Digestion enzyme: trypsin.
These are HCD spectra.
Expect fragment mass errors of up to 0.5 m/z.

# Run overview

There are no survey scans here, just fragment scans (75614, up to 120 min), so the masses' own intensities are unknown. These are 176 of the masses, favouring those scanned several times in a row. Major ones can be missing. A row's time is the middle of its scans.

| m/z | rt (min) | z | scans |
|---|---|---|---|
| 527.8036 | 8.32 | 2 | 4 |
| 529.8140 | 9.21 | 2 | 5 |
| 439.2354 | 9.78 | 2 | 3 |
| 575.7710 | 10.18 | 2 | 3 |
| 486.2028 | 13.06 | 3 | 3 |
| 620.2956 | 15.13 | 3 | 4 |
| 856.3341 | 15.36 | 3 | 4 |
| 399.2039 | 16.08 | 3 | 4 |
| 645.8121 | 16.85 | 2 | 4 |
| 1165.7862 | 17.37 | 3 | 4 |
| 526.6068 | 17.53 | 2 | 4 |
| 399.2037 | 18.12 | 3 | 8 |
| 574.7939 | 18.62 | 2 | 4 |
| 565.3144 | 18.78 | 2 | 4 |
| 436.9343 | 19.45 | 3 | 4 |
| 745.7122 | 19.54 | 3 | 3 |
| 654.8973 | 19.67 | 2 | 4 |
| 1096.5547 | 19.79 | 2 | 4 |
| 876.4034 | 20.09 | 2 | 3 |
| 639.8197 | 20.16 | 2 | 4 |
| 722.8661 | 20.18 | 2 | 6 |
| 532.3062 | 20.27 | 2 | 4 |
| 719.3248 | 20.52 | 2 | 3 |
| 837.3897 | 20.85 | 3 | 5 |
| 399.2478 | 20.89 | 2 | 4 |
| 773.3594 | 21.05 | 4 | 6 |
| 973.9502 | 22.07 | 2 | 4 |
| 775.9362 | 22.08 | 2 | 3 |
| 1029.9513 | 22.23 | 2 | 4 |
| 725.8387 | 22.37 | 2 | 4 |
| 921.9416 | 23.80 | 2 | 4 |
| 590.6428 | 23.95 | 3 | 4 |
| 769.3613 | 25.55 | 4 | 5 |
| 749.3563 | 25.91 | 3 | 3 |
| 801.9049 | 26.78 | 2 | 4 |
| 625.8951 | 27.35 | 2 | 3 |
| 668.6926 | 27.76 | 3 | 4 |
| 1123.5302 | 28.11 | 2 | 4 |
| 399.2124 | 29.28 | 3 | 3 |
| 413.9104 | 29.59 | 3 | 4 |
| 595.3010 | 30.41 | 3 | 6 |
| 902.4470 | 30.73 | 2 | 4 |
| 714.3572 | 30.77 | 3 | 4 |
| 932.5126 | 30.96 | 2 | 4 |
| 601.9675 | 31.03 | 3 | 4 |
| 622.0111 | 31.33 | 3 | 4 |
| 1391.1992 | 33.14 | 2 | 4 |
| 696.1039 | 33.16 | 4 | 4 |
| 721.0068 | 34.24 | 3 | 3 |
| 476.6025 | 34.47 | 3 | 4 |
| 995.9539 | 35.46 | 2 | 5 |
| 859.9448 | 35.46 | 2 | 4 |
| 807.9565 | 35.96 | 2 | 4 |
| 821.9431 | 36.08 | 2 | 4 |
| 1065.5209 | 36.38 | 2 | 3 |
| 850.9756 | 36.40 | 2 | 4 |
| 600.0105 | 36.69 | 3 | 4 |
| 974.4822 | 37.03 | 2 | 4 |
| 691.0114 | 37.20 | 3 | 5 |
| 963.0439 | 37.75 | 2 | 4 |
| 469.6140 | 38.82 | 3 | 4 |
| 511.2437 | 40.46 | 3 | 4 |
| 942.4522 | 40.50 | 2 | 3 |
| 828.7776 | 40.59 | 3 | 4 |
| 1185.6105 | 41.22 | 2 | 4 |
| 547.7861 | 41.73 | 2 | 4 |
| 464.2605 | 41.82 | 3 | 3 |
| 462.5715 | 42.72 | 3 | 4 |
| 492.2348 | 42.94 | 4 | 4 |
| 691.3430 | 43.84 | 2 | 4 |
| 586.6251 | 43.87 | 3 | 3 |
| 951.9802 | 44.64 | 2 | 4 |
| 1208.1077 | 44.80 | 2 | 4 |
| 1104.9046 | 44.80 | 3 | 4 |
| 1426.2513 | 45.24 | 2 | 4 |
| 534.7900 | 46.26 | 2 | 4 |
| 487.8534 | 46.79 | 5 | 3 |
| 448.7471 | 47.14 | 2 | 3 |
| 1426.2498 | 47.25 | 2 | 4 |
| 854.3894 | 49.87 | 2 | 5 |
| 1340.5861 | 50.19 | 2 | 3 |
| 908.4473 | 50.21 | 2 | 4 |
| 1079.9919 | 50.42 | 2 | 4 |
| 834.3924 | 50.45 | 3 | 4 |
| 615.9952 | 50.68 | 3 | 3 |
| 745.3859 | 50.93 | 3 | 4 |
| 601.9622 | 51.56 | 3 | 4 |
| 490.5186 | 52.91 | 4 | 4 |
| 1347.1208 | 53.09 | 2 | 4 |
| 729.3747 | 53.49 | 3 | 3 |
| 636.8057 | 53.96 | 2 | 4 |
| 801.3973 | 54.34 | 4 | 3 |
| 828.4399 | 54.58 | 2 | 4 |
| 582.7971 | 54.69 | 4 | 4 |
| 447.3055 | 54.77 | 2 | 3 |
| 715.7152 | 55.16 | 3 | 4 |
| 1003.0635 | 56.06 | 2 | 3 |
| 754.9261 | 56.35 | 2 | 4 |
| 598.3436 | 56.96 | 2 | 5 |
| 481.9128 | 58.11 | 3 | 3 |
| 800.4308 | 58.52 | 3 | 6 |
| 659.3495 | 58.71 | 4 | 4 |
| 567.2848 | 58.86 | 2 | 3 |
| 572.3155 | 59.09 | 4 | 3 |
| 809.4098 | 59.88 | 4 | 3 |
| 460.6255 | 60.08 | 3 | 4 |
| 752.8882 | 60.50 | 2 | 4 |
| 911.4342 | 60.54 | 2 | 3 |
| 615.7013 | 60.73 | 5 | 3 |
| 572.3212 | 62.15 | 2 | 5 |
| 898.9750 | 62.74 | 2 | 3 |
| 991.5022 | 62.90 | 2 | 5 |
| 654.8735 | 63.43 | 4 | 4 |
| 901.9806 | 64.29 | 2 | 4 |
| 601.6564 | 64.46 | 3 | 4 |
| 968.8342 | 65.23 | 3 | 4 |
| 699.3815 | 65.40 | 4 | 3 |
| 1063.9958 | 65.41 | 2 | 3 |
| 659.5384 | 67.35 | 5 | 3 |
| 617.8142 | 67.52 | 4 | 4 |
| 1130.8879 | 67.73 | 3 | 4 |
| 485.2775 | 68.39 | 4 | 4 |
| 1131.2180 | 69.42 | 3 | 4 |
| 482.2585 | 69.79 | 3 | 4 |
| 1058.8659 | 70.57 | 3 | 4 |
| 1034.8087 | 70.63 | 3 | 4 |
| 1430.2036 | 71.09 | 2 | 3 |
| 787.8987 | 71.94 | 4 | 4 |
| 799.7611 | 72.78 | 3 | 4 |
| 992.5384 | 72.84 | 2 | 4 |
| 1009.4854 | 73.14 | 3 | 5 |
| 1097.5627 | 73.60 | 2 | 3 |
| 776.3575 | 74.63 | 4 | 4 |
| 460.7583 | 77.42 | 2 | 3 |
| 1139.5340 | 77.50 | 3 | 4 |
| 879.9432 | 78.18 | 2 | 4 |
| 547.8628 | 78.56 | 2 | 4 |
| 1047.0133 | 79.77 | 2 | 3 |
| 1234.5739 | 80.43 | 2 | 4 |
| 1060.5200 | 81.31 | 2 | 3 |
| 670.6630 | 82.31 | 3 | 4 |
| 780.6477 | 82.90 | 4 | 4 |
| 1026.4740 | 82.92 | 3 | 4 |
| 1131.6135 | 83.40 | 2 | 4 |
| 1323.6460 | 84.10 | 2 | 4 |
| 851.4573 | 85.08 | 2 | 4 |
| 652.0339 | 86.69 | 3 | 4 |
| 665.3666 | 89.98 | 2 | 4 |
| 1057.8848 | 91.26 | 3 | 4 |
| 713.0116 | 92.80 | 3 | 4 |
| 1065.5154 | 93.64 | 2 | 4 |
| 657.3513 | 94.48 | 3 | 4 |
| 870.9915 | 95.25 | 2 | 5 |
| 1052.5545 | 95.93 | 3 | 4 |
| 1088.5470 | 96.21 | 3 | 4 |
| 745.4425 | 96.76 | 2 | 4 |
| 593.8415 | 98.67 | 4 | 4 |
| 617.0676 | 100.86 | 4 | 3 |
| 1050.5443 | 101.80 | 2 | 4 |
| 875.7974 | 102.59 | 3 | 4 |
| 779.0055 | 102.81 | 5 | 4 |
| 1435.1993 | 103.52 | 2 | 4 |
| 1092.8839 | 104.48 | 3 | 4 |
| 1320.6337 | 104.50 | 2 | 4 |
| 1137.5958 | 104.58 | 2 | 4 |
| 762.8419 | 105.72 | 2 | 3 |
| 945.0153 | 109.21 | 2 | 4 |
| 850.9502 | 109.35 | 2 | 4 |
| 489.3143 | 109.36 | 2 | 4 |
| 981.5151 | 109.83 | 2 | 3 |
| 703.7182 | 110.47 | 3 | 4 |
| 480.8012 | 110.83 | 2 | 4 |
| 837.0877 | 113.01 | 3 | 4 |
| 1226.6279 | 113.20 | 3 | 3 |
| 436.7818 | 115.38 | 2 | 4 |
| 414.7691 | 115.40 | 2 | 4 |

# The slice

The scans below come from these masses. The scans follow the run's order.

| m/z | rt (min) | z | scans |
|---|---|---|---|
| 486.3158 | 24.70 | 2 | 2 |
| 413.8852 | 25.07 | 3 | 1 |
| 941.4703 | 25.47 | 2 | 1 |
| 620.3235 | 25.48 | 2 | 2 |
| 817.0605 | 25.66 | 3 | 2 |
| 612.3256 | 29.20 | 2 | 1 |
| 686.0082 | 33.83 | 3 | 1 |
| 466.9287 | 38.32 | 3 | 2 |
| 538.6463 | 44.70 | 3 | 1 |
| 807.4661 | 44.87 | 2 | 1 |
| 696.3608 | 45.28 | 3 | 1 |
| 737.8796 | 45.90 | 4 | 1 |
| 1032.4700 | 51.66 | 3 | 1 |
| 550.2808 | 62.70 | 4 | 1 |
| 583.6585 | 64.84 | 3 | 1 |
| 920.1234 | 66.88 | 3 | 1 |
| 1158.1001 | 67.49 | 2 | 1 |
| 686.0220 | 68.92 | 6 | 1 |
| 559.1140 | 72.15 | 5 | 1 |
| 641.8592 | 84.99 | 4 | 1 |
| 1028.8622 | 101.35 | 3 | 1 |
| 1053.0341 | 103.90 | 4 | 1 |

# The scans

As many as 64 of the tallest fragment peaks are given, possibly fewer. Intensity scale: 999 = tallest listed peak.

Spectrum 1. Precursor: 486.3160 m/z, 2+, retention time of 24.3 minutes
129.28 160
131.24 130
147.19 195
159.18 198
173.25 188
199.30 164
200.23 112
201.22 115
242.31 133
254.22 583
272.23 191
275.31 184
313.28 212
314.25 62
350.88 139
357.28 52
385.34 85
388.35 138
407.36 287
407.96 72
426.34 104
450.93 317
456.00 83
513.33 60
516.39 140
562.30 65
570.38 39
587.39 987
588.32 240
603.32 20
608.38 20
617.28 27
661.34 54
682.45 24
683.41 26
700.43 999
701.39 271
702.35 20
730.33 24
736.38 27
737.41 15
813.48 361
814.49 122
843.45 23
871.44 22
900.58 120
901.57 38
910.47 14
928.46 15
Ranked matches:
1. ASLLAQLKK: 0.99
Identified fragments: a2 = 131.24; y1 = 147.19; b2 = 159.18; b3-H2O = 254.22; b3 = 272.23; y2 = 275.31; y6++ = 350.88; a4 = 357.28; b4 = 385.34; y3 = 388.35; y7++ = 407.36; y8++ = 450.93; y4 = 516.39; y5-NH3 = 570.38; y5 = 587.39; y5 isotope = 588.32; y6-H2O = 682.45; y6-NH3 = 683.41; y6 = 700.43; y6 isotope = 701.39; y7 = 813.48; y7 isotope = 814.49; y8 = 900.58; y8 isotope = 901.57

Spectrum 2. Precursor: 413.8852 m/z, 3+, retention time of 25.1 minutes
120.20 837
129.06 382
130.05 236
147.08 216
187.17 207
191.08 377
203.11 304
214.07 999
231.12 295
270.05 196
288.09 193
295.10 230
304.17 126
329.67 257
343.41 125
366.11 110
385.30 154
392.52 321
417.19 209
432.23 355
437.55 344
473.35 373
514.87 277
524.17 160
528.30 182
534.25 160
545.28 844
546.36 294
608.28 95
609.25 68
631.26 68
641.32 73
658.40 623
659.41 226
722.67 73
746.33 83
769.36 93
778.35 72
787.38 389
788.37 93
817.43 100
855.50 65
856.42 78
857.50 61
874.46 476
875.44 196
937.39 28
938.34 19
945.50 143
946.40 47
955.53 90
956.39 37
Ranked matches:
1. FM[Oxidation]ASEIIREK: 0.99
Identified fragments: imm F = 120.20; y1-H2O = 129.06; y1 = 147.08; b2 = 295.10; y5++ = 329.67; b3 = 366.11; y6-H2O++ = 385.30; y3 = 432.23; y7++ = 437.55; y8++ = 473.35; y4-NH3 = 528.30; y4 = 545.28; y4 isotope = 546.36; y5-NH3 = 641.32; y5 = 658.40; y5 isotope = 659.41; y6 = 787.38; y6 isotope = 788.37; y7-H2O = 856.42; y7 = 874.46; y7 isotope = 875.44; y8 = 945.50; y8 isotope = 946.40

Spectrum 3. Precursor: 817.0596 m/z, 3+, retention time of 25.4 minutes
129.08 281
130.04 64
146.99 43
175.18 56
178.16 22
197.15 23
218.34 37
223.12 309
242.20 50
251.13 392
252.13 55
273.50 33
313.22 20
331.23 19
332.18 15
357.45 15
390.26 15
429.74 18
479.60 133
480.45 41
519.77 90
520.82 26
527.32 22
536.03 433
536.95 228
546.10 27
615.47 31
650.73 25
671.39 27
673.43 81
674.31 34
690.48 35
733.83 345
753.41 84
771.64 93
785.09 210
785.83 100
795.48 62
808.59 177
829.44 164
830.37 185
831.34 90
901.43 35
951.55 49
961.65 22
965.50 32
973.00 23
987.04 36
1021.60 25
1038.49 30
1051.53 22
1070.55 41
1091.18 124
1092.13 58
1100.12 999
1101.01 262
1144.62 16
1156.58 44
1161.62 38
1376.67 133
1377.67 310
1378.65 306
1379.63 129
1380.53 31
Ranked matches:
1. HLPEATHHFPEDYITDRSQR: 0.99
Identified fragments: y1 = 175.18; a2 = 223.12; b2 = 251.13; y3 = 390.26; y8++ or b13-H2O+++ = 519.77; b9++ = 536.03; y11++ = 690.48; y18+++ = 733.83; y19+++ = 771.64; y15++ = 951.55; y16++ = 987.04; y8 = 1038.49; y17++ = 1051.53; b9 = 1070.55; y18-H2O++ = 1091.18; y18++ = 1100.12; y19++ = 1156.58

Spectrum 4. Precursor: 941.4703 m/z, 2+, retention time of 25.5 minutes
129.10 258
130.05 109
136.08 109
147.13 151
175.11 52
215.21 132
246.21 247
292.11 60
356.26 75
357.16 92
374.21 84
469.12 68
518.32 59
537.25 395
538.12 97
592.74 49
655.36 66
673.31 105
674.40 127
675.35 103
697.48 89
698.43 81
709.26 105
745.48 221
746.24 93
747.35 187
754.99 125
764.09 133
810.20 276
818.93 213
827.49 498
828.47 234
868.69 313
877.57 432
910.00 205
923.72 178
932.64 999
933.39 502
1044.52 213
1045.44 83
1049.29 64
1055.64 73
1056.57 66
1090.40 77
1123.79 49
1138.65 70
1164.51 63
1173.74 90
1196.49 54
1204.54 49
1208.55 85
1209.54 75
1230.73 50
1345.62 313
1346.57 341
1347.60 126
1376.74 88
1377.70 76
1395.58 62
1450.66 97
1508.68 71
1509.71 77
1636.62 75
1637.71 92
Ranked matches:
1. EIKFRPGTDEGDYQVK: 0.99
Identified fragments: y1-H2O = 129.10; imm Y = 136.08; y1 = 147.13; a2 = 215.21; y2 = 246.21; y3-H2O = 356.26; y3-NH3 = 357.16; y3 = 374.21; b4 = 518.32; y4 = 537.25; y4 isotope = 538.12; b12++ = 673.31; b5 = 674.40; y6 = 709.26; y13-H2O++ = 747.35; b13++ = 754.99; b14++ = 818.93; b7 = 828.47; b15++ = 868.69; parent-H2O++ = 932.64; parent-NH3++ = 933.39; b9 = 1044.52; b9 isotope = 1045.44; b10 = 1173.74; y11 = 1208.55; y11 isotope = 1209.54; b11 = 1230.73; b12 = 1345.62; b13 = 1508.68; b13 isotope = 1509.71; b14 = 1636.62; b14 isotope = 1637.71

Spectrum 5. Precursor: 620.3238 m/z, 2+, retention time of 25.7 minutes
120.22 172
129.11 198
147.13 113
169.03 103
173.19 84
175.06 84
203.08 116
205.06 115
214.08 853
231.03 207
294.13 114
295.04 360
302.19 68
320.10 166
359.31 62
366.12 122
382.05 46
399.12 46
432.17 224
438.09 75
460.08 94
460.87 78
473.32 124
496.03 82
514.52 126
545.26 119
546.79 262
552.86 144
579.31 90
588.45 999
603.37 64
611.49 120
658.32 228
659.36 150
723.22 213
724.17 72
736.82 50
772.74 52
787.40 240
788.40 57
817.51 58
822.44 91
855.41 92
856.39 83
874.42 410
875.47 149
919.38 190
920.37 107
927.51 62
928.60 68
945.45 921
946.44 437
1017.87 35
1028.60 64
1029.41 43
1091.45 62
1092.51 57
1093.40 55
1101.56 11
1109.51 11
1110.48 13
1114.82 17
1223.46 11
The same neutral mass as scan 2, at another charge. The peaks in common include scan 2's y1, y3, y4, y5, y6, y7, y8 and y8++.
Ranked matches:
1. FM[Oxidation]ASEIIREK: 0.99
Identified fragments: y1-H2O = 129.11; y1 = 147.13; b2 = 295.04; b3 = 366.12; y3 = 432.17; y8++ = 473.32; y4 = 545.26; y9++ = 546.79; parent-H2O++ = 611.49; y5 = 658.32; y6 = 787.40; y6 isotope = 788.40; y7 = 874.42; y7 isotope = 875.47; y8-H2O = 927.51; y8 = 945.45; y8 isotope = 946.44

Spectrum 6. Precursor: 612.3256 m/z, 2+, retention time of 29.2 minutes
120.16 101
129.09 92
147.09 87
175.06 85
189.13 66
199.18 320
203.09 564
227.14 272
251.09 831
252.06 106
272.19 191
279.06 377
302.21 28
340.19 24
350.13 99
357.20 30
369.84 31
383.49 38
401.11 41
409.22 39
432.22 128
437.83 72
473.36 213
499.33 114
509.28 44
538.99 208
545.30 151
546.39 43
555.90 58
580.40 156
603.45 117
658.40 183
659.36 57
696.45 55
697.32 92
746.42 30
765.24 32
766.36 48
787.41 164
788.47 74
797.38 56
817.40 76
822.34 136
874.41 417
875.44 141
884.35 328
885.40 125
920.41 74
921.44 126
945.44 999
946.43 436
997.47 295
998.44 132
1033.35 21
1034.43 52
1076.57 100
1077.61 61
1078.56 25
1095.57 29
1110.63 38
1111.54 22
Relative to scan 5, this peptide measures about 16.00 Da lighter. The peaks in common include that scan's y1, y3, y4, y5, y6, y7, y8 and y8++. Moved by the same mass, divided by the ion's charge: that scan's b2 to 279.06, b3 to 350.13, y9++ to 538.99.
Ranked matches:
1. FMASEIIREK: 0.99
Identified fragments: y1-H2O = 129.09; y1 = 147.09; a2 = 251.09; b2 = 279.06; b3 = 350.13; a4 = 409.22; y3 = 432.22; y7++ = 437.83; y8++ = 473.36; y9++ = 538.99; y4 = 545.30; y4 isotope = 546.39; parent-H2O++ = 603.45; y5 = 658.40; y5 isotope = 659.36; y6 = 787.41; y6 isotope = 788.47; y7 = 874.41; y7 isotope = 875.44; a8 = 920.41; y8 = 945.44; y8 isotope = 946.43; y9 = 1076.57

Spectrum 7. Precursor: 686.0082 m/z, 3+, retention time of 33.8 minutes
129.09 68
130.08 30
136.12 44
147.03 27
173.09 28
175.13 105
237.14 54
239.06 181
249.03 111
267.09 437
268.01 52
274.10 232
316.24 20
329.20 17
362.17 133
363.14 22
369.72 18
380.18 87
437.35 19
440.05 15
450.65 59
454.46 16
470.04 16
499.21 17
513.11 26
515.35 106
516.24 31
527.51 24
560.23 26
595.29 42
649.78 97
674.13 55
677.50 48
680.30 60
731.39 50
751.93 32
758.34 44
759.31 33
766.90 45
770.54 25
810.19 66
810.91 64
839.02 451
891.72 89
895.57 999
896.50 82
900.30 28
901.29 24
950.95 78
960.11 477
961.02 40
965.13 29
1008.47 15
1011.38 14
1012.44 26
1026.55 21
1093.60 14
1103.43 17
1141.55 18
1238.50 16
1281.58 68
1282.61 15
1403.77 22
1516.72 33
Ranked matches:
1. HEIGSAYPGDEVREIEVR: 0.99
Identified fragments: imm Y = 136.12; y1 = 175.13; a2 = 239.06; b2-H2O = 249.03; b2 = 267.09; y2 = 274.10; b3-H2O = 362.17; b3-H2O isotope = 363.14; b3 = 380.18; y8++ = 515.35; b6 = 595.29; y11++ = 649.78; parent-H2O+++ = 680.30; y12++ = 731.39; b7 = 758.34; y13++ = 766.90; y15++ = 839.02; b16++ = 891.72; y16++ = 895.57; y17-H2O++ = 950.95; y17++ = 960.11; y8-NH3 = 1012.44

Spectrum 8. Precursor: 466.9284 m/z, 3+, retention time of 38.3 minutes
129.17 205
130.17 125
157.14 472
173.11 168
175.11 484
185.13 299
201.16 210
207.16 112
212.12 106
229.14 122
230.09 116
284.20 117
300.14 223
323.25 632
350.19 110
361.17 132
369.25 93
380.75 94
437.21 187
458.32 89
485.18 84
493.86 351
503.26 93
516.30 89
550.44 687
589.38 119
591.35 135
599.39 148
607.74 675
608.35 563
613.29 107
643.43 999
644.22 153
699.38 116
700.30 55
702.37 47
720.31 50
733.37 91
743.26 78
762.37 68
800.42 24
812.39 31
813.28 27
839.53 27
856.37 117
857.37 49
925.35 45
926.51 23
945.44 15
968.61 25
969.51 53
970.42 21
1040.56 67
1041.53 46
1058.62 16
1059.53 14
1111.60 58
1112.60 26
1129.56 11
Ranked matches:
1. DPSAIDTLLRAAR: 0.80
2. DPSIADTLLRAAR: 0.15
Identified fragments for the first candidate: y1-H2O = 157.14; y1 = 175.11; a2 = 185.13; y2-NH3 = 229.14; y6++ = 350.19; y8++ = 458.32; y10++ = 550.44; b6 = 599.39; b12++ = 613.29; y6 = 699.38; y7 = 800.42

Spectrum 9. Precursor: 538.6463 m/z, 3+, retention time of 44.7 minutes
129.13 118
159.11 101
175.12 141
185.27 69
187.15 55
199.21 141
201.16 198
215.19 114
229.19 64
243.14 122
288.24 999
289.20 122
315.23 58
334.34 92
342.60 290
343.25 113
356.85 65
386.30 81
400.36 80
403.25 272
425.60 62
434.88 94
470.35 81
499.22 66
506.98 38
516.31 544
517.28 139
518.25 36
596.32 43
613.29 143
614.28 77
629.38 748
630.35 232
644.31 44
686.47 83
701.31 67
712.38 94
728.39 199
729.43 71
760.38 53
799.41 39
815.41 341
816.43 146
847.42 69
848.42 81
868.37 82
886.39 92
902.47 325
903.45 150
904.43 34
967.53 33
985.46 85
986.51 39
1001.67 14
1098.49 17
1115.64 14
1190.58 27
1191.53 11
Ranked matches:
1. LEKQNVSSVIIDLR: 0.99
Identified fragments: y1 = 175.12; a2 = 215.19; b2 = 243.14; y2 = 288.24; y5++ = 315.23; a3 = 343.25; b6++ = 356.85; b7++ = 400.36; y3 = 403.25; b8-H2O++ = 434.88; y4 = 516.31; y4 isotope = 517.28; b5-NH3 = 596.32; b5 = 613.29; b5 isotope = 614.28; y5 = 629.38; y5 isotope = 630.35; y12++ = 686.47; b6 = 712.38; y6 = 728.39; y6 isotope = 729.43; b7 = 799.41; y7 = 815.41; y7 isotope = 816.43; b8 = 886.39; y8 = 902.47; y8 isotope = 903.45; b9-H2O = 967.53; b9 = 985.46; b9 isotope = 986.51; y9 = 1001.67; y10 = 1115.64

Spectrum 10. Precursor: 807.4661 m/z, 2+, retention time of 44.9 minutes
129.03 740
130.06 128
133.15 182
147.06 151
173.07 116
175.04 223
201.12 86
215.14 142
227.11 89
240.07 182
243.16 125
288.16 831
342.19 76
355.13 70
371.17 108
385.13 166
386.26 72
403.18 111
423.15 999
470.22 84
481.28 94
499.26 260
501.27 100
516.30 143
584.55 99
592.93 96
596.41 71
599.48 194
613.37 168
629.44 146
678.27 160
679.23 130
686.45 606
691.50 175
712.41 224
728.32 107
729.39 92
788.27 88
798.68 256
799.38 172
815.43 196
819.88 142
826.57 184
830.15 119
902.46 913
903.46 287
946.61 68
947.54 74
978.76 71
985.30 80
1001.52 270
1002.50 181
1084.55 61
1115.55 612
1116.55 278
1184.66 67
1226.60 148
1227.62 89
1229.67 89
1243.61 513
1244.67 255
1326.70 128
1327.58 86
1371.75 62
Same neutral mass as scan 9, at another charge and at about the same time. Shared peaks include that scan's y4, y5, y6, y7, y8, y9, y10 and y12++.
Ranked matches:
1. LEKQNVSSVIIDLR: 0.95
Identified fragments: y1 = 175.04; a2 = 215.14; b2 = 243.16; y2 = 288.16; b3 = 371.17; y3-H2O = 385.13; y3 = 403.18; b4-H2O = 481.28; b4 = 499.26; y9++ = 501.27; y4 = 516.30; b5-NH3 = 596.41; b5 or y11-H2O++ = 613.37; y5 = 629.44; y12++ = 686.45; b6 = 712.41; y6 = 728.32; parent-H2O++ = 798.68; b7 = 799.38; y7 = 815.43; y8 = 902.46; y8 isotope = 903.46; y9 = 1001.52; y9 isotope = 1002.50; y10 = 1115.55; y10 isotope = 1116.55; y11-NH3 = 1226.60; y11-NH3 isotope = 1227.62; y11 = 1243.61; y11 isotope = 1244.67; b12 = 1326.70; b12 isotope = 1327.58; y12 = 1371.75

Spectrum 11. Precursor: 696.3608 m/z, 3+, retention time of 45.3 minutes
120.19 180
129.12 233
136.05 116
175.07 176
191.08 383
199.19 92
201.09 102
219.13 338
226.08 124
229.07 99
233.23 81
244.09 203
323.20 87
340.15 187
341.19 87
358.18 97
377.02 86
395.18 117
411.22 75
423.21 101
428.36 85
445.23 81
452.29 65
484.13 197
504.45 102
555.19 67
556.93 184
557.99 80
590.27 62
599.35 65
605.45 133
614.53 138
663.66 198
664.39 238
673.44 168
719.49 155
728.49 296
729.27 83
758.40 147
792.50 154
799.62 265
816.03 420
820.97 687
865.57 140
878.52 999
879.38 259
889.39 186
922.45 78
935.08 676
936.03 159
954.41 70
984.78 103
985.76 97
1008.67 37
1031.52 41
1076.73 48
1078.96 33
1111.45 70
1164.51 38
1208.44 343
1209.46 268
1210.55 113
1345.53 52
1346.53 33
Ranked matches:
1. AFIN[Deamidated]GQEVDVNRANAALQR: 0.95
Identified fragments: imm F = 120.19; y1 = 175.07; a2 = 191.08; b2-H2O = 201.09; b2 = 219.13; y10++ = 556.93; y11-H2O++ = 605.45; y11++ = 614.53; y13-H2O++ = 719.49; y13++ = 728.49; y15++ = 820.97; y16++ = 878.52; y17++ = 935.08; y18++ = 1008.67

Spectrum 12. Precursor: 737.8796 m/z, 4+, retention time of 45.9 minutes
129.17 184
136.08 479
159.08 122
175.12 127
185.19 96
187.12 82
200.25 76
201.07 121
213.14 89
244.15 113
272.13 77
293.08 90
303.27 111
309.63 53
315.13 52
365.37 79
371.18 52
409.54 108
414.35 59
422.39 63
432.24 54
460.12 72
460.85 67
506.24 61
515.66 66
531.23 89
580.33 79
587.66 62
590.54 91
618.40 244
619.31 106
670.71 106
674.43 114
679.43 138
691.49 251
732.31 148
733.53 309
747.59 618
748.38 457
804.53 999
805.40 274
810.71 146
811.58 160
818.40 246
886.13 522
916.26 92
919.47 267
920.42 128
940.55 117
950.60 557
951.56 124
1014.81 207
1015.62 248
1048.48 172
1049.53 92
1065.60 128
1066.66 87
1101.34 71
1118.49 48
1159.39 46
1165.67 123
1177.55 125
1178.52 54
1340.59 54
Ranked matches:
1. AITEQ[Deamidated]RRPASEAALLYEETAESVEKR: 0.50
2. AITEQRRPASEAALLYEETAESVEKR as its M+1 isotope: 0.30
Identified fragments for the first candidate: imm Y = 136.08; y1 = 175.12; b2 = 185.19; y2 = 303.27; y5++ = 309.63; y3-H2O = 414.35; y3 = 432.24; y8++ = 460.12; y4 = 531.23; y5 = 618.40; y5 isotope = 619.31; y11++ = 670.71; parent-H2O++++ = 733.53; y7 = 818.40; b16++ = 886.13; y8 = 919.47; y8 isotope = 920.42; b18++ = 1015.62; y9 = 1048.48; y9 isotope = 1049.53; y10 = 1177.55; y10 isotope = 1178.52; y11 = 1340.59

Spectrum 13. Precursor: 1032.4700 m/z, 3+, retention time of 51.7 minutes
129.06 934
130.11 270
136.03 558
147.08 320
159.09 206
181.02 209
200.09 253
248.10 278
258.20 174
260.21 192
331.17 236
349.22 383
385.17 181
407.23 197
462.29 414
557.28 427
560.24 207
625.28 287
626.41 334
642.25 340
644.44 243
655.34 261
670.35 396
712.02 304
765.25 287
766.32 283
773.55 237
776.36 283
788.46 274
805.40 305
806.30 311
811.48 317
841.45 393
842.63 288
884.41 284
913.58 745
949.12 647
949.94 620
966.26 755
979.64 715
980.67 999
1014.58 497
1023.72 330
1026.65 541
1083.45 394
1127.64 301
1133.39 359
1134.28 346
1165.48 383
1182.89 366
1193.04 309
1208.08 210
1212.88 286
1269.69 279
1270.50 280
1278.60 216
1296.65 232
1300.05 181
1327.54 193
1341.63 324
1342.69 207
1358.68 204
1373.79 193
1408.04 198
Ranked matches:
1. KEDALLYQSKDYNDDYYEESYLTTK as its M+1 isotope: 0.80
2. KEDALLYQSKDYN[Deamidated]DDYYEESYLTTK: 0.05
Identified fragments for the first candidate: y1-H2O = 129.06; imm Y = 136.03; y1 = 147.08; y2 = 248.10; b2 = 258.20; y3-H2O = 331.17; y3 = 349.22; y4 = 462.29; b5 = 557.28; y5 = 625.28; b6 = 670.35; y17+++ = 712.02; b13-NH3++ or b13-H2O++ = 776.36; y7 = 841.45; y21+++ = 884.41; y16++ = 1023.72; b18++ = 1127.64; y9 = 1133.39; y19++ = 1212.88; y20++ = 1269.69; y10-H2O = 1278.60; y10 = 1296.65; b22++ = 1373.79

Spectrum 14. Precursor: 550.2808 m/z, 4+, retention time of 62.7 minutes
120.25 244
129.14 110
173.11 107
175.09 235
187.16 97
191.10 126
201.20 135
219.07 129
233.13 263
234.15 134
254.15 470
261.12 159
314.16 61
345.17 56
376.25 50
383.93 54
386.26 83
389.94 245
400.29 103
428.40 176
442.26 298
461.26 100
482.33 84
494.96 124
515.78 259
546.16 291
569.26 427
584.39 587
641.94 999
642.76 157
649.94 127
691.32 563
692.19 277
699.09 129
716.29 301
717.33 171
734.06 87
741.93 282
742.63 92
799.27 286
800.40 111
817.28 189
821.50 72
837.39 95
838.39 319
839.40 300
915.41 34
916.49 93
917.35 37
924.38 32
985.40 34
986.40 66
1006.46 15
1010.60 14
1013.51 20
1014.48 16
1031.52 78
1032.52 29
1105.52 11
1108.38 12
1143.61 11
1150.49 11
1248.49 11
Ranked matches:
1. [Carbamyl]-PLLDSFTVDHTRMEAPAVR: 0.85
Identified fragments: y3++ = 173.11; y1 = 175.09; b2 = 254.15; y3 = 345.17; y10+++ = 389.94; y11+++ = 428.40; y4 = 442.26; y12+++ = 461.26; b4 = 482.33; y13+++ = 494.96; y9++ = 515.78; b5 = 569.26; y10++ = 584.39; y11++ = 641.94; y12++ = 691.32; b6 = 716.29; b6 isotope = 717.33; y13++ = 741.93; b7-H2O = 799.27; b7-H2O isotope = 800.40; b7 = 817.28; b8 = 916.49; b8 isotope = 917.35; b9 = 1031.52; b9 isotope = 1032.52

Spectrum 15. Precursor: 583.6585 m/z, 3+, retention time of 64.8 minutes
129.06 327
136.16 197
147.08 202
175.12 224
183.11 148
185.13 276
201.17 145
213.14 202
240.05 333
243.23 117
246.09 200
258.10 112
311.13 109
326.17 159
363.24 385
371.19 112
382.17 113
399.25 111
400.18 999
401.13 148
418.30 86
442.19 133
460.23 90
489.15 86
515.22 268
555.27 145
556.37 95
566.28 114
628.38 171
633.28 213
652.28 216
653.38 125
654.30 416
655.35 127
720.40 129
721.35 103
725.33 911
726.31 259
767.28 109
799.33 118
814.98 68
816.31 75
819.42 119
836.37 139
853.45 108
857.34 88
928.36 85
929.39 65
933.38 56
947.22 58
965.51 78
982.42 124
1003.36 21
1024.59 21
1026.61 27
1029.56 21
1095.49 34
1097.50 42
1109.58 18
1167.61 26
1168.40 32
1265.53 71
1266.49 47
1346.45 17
Ranked matches:
1. VLIEQAIEQPLDPQR: 0.99
Identified fragments: y1 = 175.12; a2 = 185.13; b2 = 213.14; y4++ = 258.10; b3 = 326.17; y6++ = 363.24; y3-H2O = 382.17; y3 = 400.18; y3 isotope = 401.13; y7-H2O++ = 418.30; y4 = 515.22; a5 = 555.27; b5-NH3 = 566.28; y5 = 628.38; b6 = 654.30; b6 isotope = 655.35; y6 = 725.33; y6 isotope = 726.31; b7 = 767.28; y14-H2O++ = 816.31; y7-NH3 = 836.37; y7 = 853.45; y8-NH3 = 965.51; y8 = 982.42; b9 = 1024.59; y9 = 1095.49

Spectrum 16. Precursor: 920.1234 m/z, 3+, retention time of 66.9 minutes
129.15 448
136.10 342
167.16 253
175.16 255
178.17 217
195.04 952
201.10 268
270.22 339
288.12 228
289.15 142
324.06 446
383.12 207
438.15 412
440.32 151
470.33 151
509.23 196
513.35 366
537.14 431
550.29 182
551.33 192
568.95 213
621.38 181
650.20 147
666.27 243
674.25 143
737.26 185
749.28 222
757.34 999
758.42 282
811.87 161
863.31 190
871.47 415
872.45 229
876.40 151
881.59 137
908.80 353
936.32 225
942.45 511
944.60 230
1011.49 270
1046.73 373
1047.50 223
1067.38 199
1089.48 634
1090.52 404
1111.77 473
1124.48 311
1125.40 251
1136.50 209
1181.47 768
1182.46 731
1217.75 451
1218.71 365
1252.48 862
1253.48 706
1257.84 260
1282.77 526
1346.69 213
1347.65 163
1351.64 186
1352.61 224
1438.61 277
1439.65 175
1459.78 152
Ranked matches: no peptide assigned

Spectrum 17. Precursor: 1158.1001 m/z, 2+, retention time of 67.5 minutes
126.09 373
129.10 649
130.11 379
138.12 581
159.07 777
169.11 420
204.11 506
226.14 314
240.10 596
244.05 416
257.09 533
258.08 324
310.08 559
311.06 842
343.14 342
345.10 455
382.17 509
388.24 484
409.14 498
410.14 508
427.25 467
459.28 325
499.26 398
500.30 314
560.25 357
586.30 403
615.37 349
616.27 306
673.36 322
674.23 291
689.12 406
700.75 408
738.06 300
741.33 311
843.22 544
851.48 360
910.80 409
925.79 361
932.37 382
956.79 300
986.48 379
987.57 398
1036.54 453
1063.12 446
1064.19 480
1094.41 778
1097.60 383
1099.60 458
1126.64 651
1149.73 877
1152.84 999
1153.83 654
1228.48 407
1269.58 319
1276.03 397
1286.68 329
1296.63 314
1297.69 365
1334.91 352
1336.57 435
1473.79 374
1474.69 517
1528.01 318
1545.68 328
Ranked matches:
1. QQAVNQTATSDALAN[Deamidated]QLTALQK: 0.50
2. QQAVNQTATSDALANQ[Deamidated]LTALQK: 0.35
Identified fragments for the first candidate: y1-H2O = 129.10; b2-NH3 = 240.10; b2 = 257.09; b3-H2O = 310.08; y3 = 388.24; b4-H2O = 409.14; b4-NH3 = 410.14; b4 = 427.25; y4 = 459.28; y5 = 560.25; y11++ = 586.30; y6 = 673.36; y14++ = 738.06; y9 = 987.57; y12 = 1286.68; y14 = 1474.69; y15 = 1545.68

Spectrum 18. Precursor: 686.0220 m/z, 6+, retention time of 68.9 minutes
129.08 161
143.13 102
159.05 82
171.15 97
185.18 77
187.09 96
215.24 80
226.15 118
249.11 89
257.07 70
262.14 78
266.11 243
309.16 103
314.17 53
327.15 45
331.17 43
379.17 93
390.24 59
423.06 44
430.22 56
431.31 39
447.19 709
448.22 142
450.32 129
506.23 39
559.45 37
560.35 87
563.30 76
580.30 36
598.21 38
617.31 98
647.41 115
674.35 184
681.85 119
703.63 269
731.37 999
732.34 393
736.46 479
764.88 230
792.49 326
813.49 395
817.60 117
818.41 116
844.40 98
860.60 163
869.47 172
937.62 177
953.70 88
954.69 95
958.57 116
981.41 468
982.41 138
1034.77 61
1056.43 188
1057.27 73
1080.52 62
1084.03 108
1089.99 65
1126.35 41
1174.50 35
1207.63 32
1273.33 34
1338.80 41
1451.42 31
Ranked matches:
1. HQLALTGDEDRLQLEWHQALLRGEMPQTIGGGIGQSR: 0.99
Identified fragments: imm W = 159.05; b2-NH3 = 249.11; y2 = 262.14; b2 = 266.11; y6++ = 309.16; b3 = 379.17; y3 = 390.24; y4-NH3 = 430.22; y4 = 447.19; y4 isotope = 448.22; b4 = 450.32; y5 = 560.35; b5 = 563.30; y6 = 617.31; b6-NH3 = 647.41; y7 = 674.35; y8 = 731.37; y8 isotope = 732.34; y21+++ = 736.46; y9 = 844.40; b15++ = 860.60; b24+++ = 937.62; b16++ = 953.70; b25+++ = 981.41; b27+++ or y11-NH3 = 1056.43; b10 = 1080.52

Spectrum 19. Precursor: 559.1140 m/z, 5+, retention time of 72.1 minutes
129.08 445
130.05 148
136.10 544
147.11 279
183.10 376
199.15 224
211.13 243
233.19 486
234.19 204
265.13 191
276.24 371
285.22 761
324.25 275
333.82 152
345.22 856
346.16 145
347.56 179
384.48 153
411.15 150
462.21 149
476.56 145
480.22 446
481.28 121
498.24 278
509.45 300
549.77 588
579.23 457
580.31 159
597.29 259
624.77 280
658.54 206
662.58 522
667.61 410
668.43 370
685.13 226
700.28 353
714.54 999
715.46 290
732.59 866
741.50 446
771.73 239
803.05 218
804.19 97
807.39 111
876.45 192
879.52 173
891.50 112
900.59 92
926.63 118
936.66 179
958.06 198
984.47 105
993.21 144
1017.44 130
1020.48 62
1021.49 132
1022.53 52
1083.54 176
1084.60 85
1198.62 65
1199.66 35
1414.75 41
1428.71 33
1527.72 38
Ranked matches:
1. SVHSSVPLLNSKDPIDRIIEFVPTK: 0.99
Identified fragments: y1-H2O = 129.08; y1 = 147.11; b3 = 324.25; y3 = 345.22; b7++ = 347.56; b4 = 411.15; b5-H2O = 480.22; b5-H2O isotope = 481.28; b5 = 498.24; b6-H2O = 579.23; b6-H2O isotope = 580.31; b6 = 597.29; y17+++ = 662.58; y18+++ = 700.28; y12++ = 714.54; y19+++ = 732.59; b8 = 807.39; y15++ = 879.52; y16++ = 936.66; y17++ = 993.21

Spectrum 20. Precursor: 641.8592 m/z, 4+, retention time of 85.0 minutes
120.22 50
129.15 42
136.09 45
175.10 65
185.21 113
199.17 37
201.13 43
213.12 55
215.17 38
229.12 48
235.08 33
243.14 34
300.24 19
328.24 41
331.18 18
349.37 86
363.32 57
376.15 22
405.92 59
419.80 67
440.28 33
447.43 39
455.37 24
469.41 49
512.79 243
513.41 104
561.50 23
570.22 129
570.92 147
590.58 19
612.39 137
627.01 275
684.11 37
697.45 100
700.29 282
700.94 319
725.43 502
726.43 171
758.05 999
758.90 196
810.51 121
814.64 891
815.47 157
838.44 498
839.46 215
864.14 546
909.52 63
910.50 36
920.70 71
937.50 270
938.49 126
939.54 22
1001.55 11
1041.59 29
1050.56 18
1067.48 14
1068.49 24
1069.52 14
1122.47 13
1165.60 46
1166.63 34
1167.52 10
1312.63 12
Ranked matches:
1. LRDLGGLIVIDFIDMTPVRHQR: 0.99
Identified fragments: imm F = 120.22; y1 = 175.10; b7++ = 363.32; b8++ = 419.80; y3 = 440.28; y7++ = 447.43; b9++ = 469.41; y8++ = 512.79; y9++ = 570.22; b6 = 612.39; y10++ = 627.01; a7 = 697.45; y11++ = 700.29; b7 = 725.43; b7 isotope = 726.43; y12++ = 758.05; a8 = 810.51; y13++ = 814.64; b8 = 838.44; b8 isotope = 839.46; y14++ = 864.14; a9 = 909.52; b9 = 937.50; b9 isotope = 938.49; b10 = 1050.56; b11 = 1165.60; b11 isotope = 1166.63; b12 = 1312.63

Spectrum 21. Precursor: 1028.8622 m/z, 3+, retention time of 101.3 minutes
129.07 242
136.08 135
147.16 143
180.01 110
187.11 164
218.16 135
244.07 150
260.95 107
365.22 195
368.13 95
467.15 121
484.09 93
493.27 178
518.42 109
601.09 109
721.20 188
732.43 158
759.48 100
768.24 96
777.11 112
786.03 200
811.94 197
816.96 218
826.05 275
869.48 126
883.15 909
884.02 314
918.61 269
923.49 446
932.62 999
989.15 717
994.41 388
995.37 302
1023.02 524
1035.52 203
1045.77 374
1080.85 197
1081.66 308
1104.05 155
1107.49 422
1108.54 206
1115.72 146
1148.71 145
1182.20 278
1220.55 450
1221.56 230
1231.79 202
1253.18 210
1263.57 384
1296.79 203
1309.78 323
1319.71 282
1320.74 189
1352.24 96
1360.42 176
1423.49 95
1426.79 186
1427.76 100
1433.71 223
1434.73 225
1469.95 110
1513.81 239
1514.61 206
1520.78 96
Ranked matches:
1. IFDRYLNLLDYSHNVLLASDVEQFAK as its M+1 isotope: 0.85
Identified fragments: y1-H2O = 129.07; imm Y = 136.08; y1 = 147.16; y2 = 218.16; y3 = 365.22; y4 = 493.27; b8++ = 518.42; y6 or b18+++ = 721.20; y20+++ = 759.48; y14++ = 786.03; b13-H2O++ = 816.96; b13++ = 826.05; b14++ = 883.15; y8 = 923.49; b15++ = 932.62; b16++ = 989.15; y9 = 994.41; y9 isotope = 995.37; b8 = 1035.52; b17++ = 1045.77; y19++ = 1081.66; y10 = 1107.49; y10 isotope = 1108.54; b19-H2O++ = 1115.72; b9 = 1148.71; b20++ = 1182.20; y11 = 1220.55; y11 isotope = 1221.56; b21++ = 1231.79; b10 = 1263.57; y12 = 1319.71; y12 isotope = 1320.74; b23++ = 1360.42; b11 = 1426.79; b11 isotope = 1427.76; y13 or b24++ = 1433.71; b12 = 1513.81; b12 isotope = 1514.61

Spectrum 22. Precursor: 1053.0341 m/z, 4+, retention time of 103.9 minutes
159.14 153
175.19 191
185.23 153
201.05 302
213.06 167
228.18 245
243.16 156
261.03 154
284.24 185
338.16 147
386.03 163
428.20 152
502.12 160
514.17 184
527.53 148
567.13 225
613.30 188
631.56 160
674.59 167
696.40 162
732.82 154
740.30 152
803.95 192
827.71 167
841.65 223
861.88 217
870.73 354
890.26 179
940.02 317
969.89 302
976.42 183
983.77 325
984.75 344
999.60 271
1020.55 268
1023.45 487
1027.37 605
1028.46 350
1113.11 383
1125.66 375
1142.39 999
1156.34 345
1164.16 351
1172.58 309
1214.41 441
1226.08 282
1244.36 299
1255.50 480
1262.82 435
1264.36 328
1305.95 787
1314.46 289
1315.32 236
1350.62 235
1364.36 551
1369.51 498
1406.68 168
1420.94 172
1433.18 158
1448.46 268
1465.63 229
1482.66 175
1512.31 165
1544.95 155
Ranked matches:
1. LSNAQVIDVTKMPNN[Deamidated]GRVIFGATVTVLNLDSDEEQTYR: 0.70
2. LSNAQVIDVTKMPN[Deamidated]NGRVIFGATVTVLNLDSDEEQTYR: 0.15
Identified fragments for the first candidate: y1 = 175.19; b2 = 201.05; y4++ = 284.24; y2 = 338.16; b4 = 386.03; b5 = 514.17; y4 = 567.13; b6 = 613.30; y5 = 696.40; y23+++ = 861.88; b18++ = 969.89; b10-H2O or b29+++ = 1023.45; y8 = 1027.37; y8 isotope = 1028.46; y9 = 1142.39; b22++ = 1164.16; b23++ = 1214.41; y10 = 1255.50; b24++ = 1264.36; b25++ = 1314.46; b26++ = 1364.36; y11 = 1369.51; y25++ = 1406.68; b27++ = 1420.94; y12-NH3 = 1465.63; y12 = 1482.66

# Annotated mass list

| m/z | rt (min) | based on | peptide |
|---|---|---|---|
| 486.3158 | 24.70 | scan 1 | ASLLAQLKK |
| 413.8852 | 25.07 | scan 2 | FM[Oxidation]ASEIIREK |
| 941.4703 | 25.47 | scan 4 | EIKFRPGTDEGDYQVK |
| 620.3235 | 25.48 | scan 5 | FM[Oxidation]ASEIIREK |
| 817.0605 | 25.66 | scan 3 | HLPEATHHFPEDYITDRSQR |
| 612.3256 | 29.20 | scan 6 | FMASEIIREK |
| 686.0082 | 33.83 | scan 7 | HEIGSAYPGDEVREIEVR |
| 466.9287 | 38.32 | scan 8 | DPSAIDTLLRAAR (uncertain) |
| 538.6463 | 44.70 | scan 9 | LEKQNVSSVIIDLR |
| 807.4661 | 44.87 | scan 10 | LEKQNVSSVIIDLR |
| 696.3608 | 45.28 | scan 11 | AFIN[Deamidated]GQEVDVNRANAALQR |
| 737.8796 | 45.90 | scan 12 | AITEQ[Deamidated]RRPASEAALLYEETAESVEKR (uncertain) |
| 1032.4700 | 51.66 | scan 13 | KEDALLYQSKDYNDDYYEESYLTTK as its M+1 isotope (modification uncertain) |
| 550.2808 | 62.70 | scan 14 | [Carbamyl]-PLLDSFTVDHTRMEAPAVR |
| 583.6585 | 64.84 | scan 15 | VLIEQAIEQPLDPQR |
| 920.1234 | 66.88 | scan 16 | unknown |
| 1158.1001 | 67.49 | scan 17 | QQAVNQTATSDALAN[Deamidated]QLTALQK (site uncertain) |
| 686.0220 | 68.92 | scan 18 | HQLALTGDEDRLQLEWHQALLRGEMPQTIGGGIGQSR |
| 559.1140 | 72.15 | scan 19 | SVHSSVPLLNSKDPIDRIIEFVPTK |
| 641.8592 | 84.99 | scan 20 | LRDLGGLIVIDFIDMTPVRHQR |
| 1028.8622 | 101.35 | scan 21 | IFDRYLNLLDYSHNVLLASDVEQFAK as its M+1 isotope |
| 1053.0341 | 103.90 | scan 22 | LSNAQVIDVTKMPNN[Deamidated]GRVIFGATVTVLNLDSDEEQTYR (site uncertain) |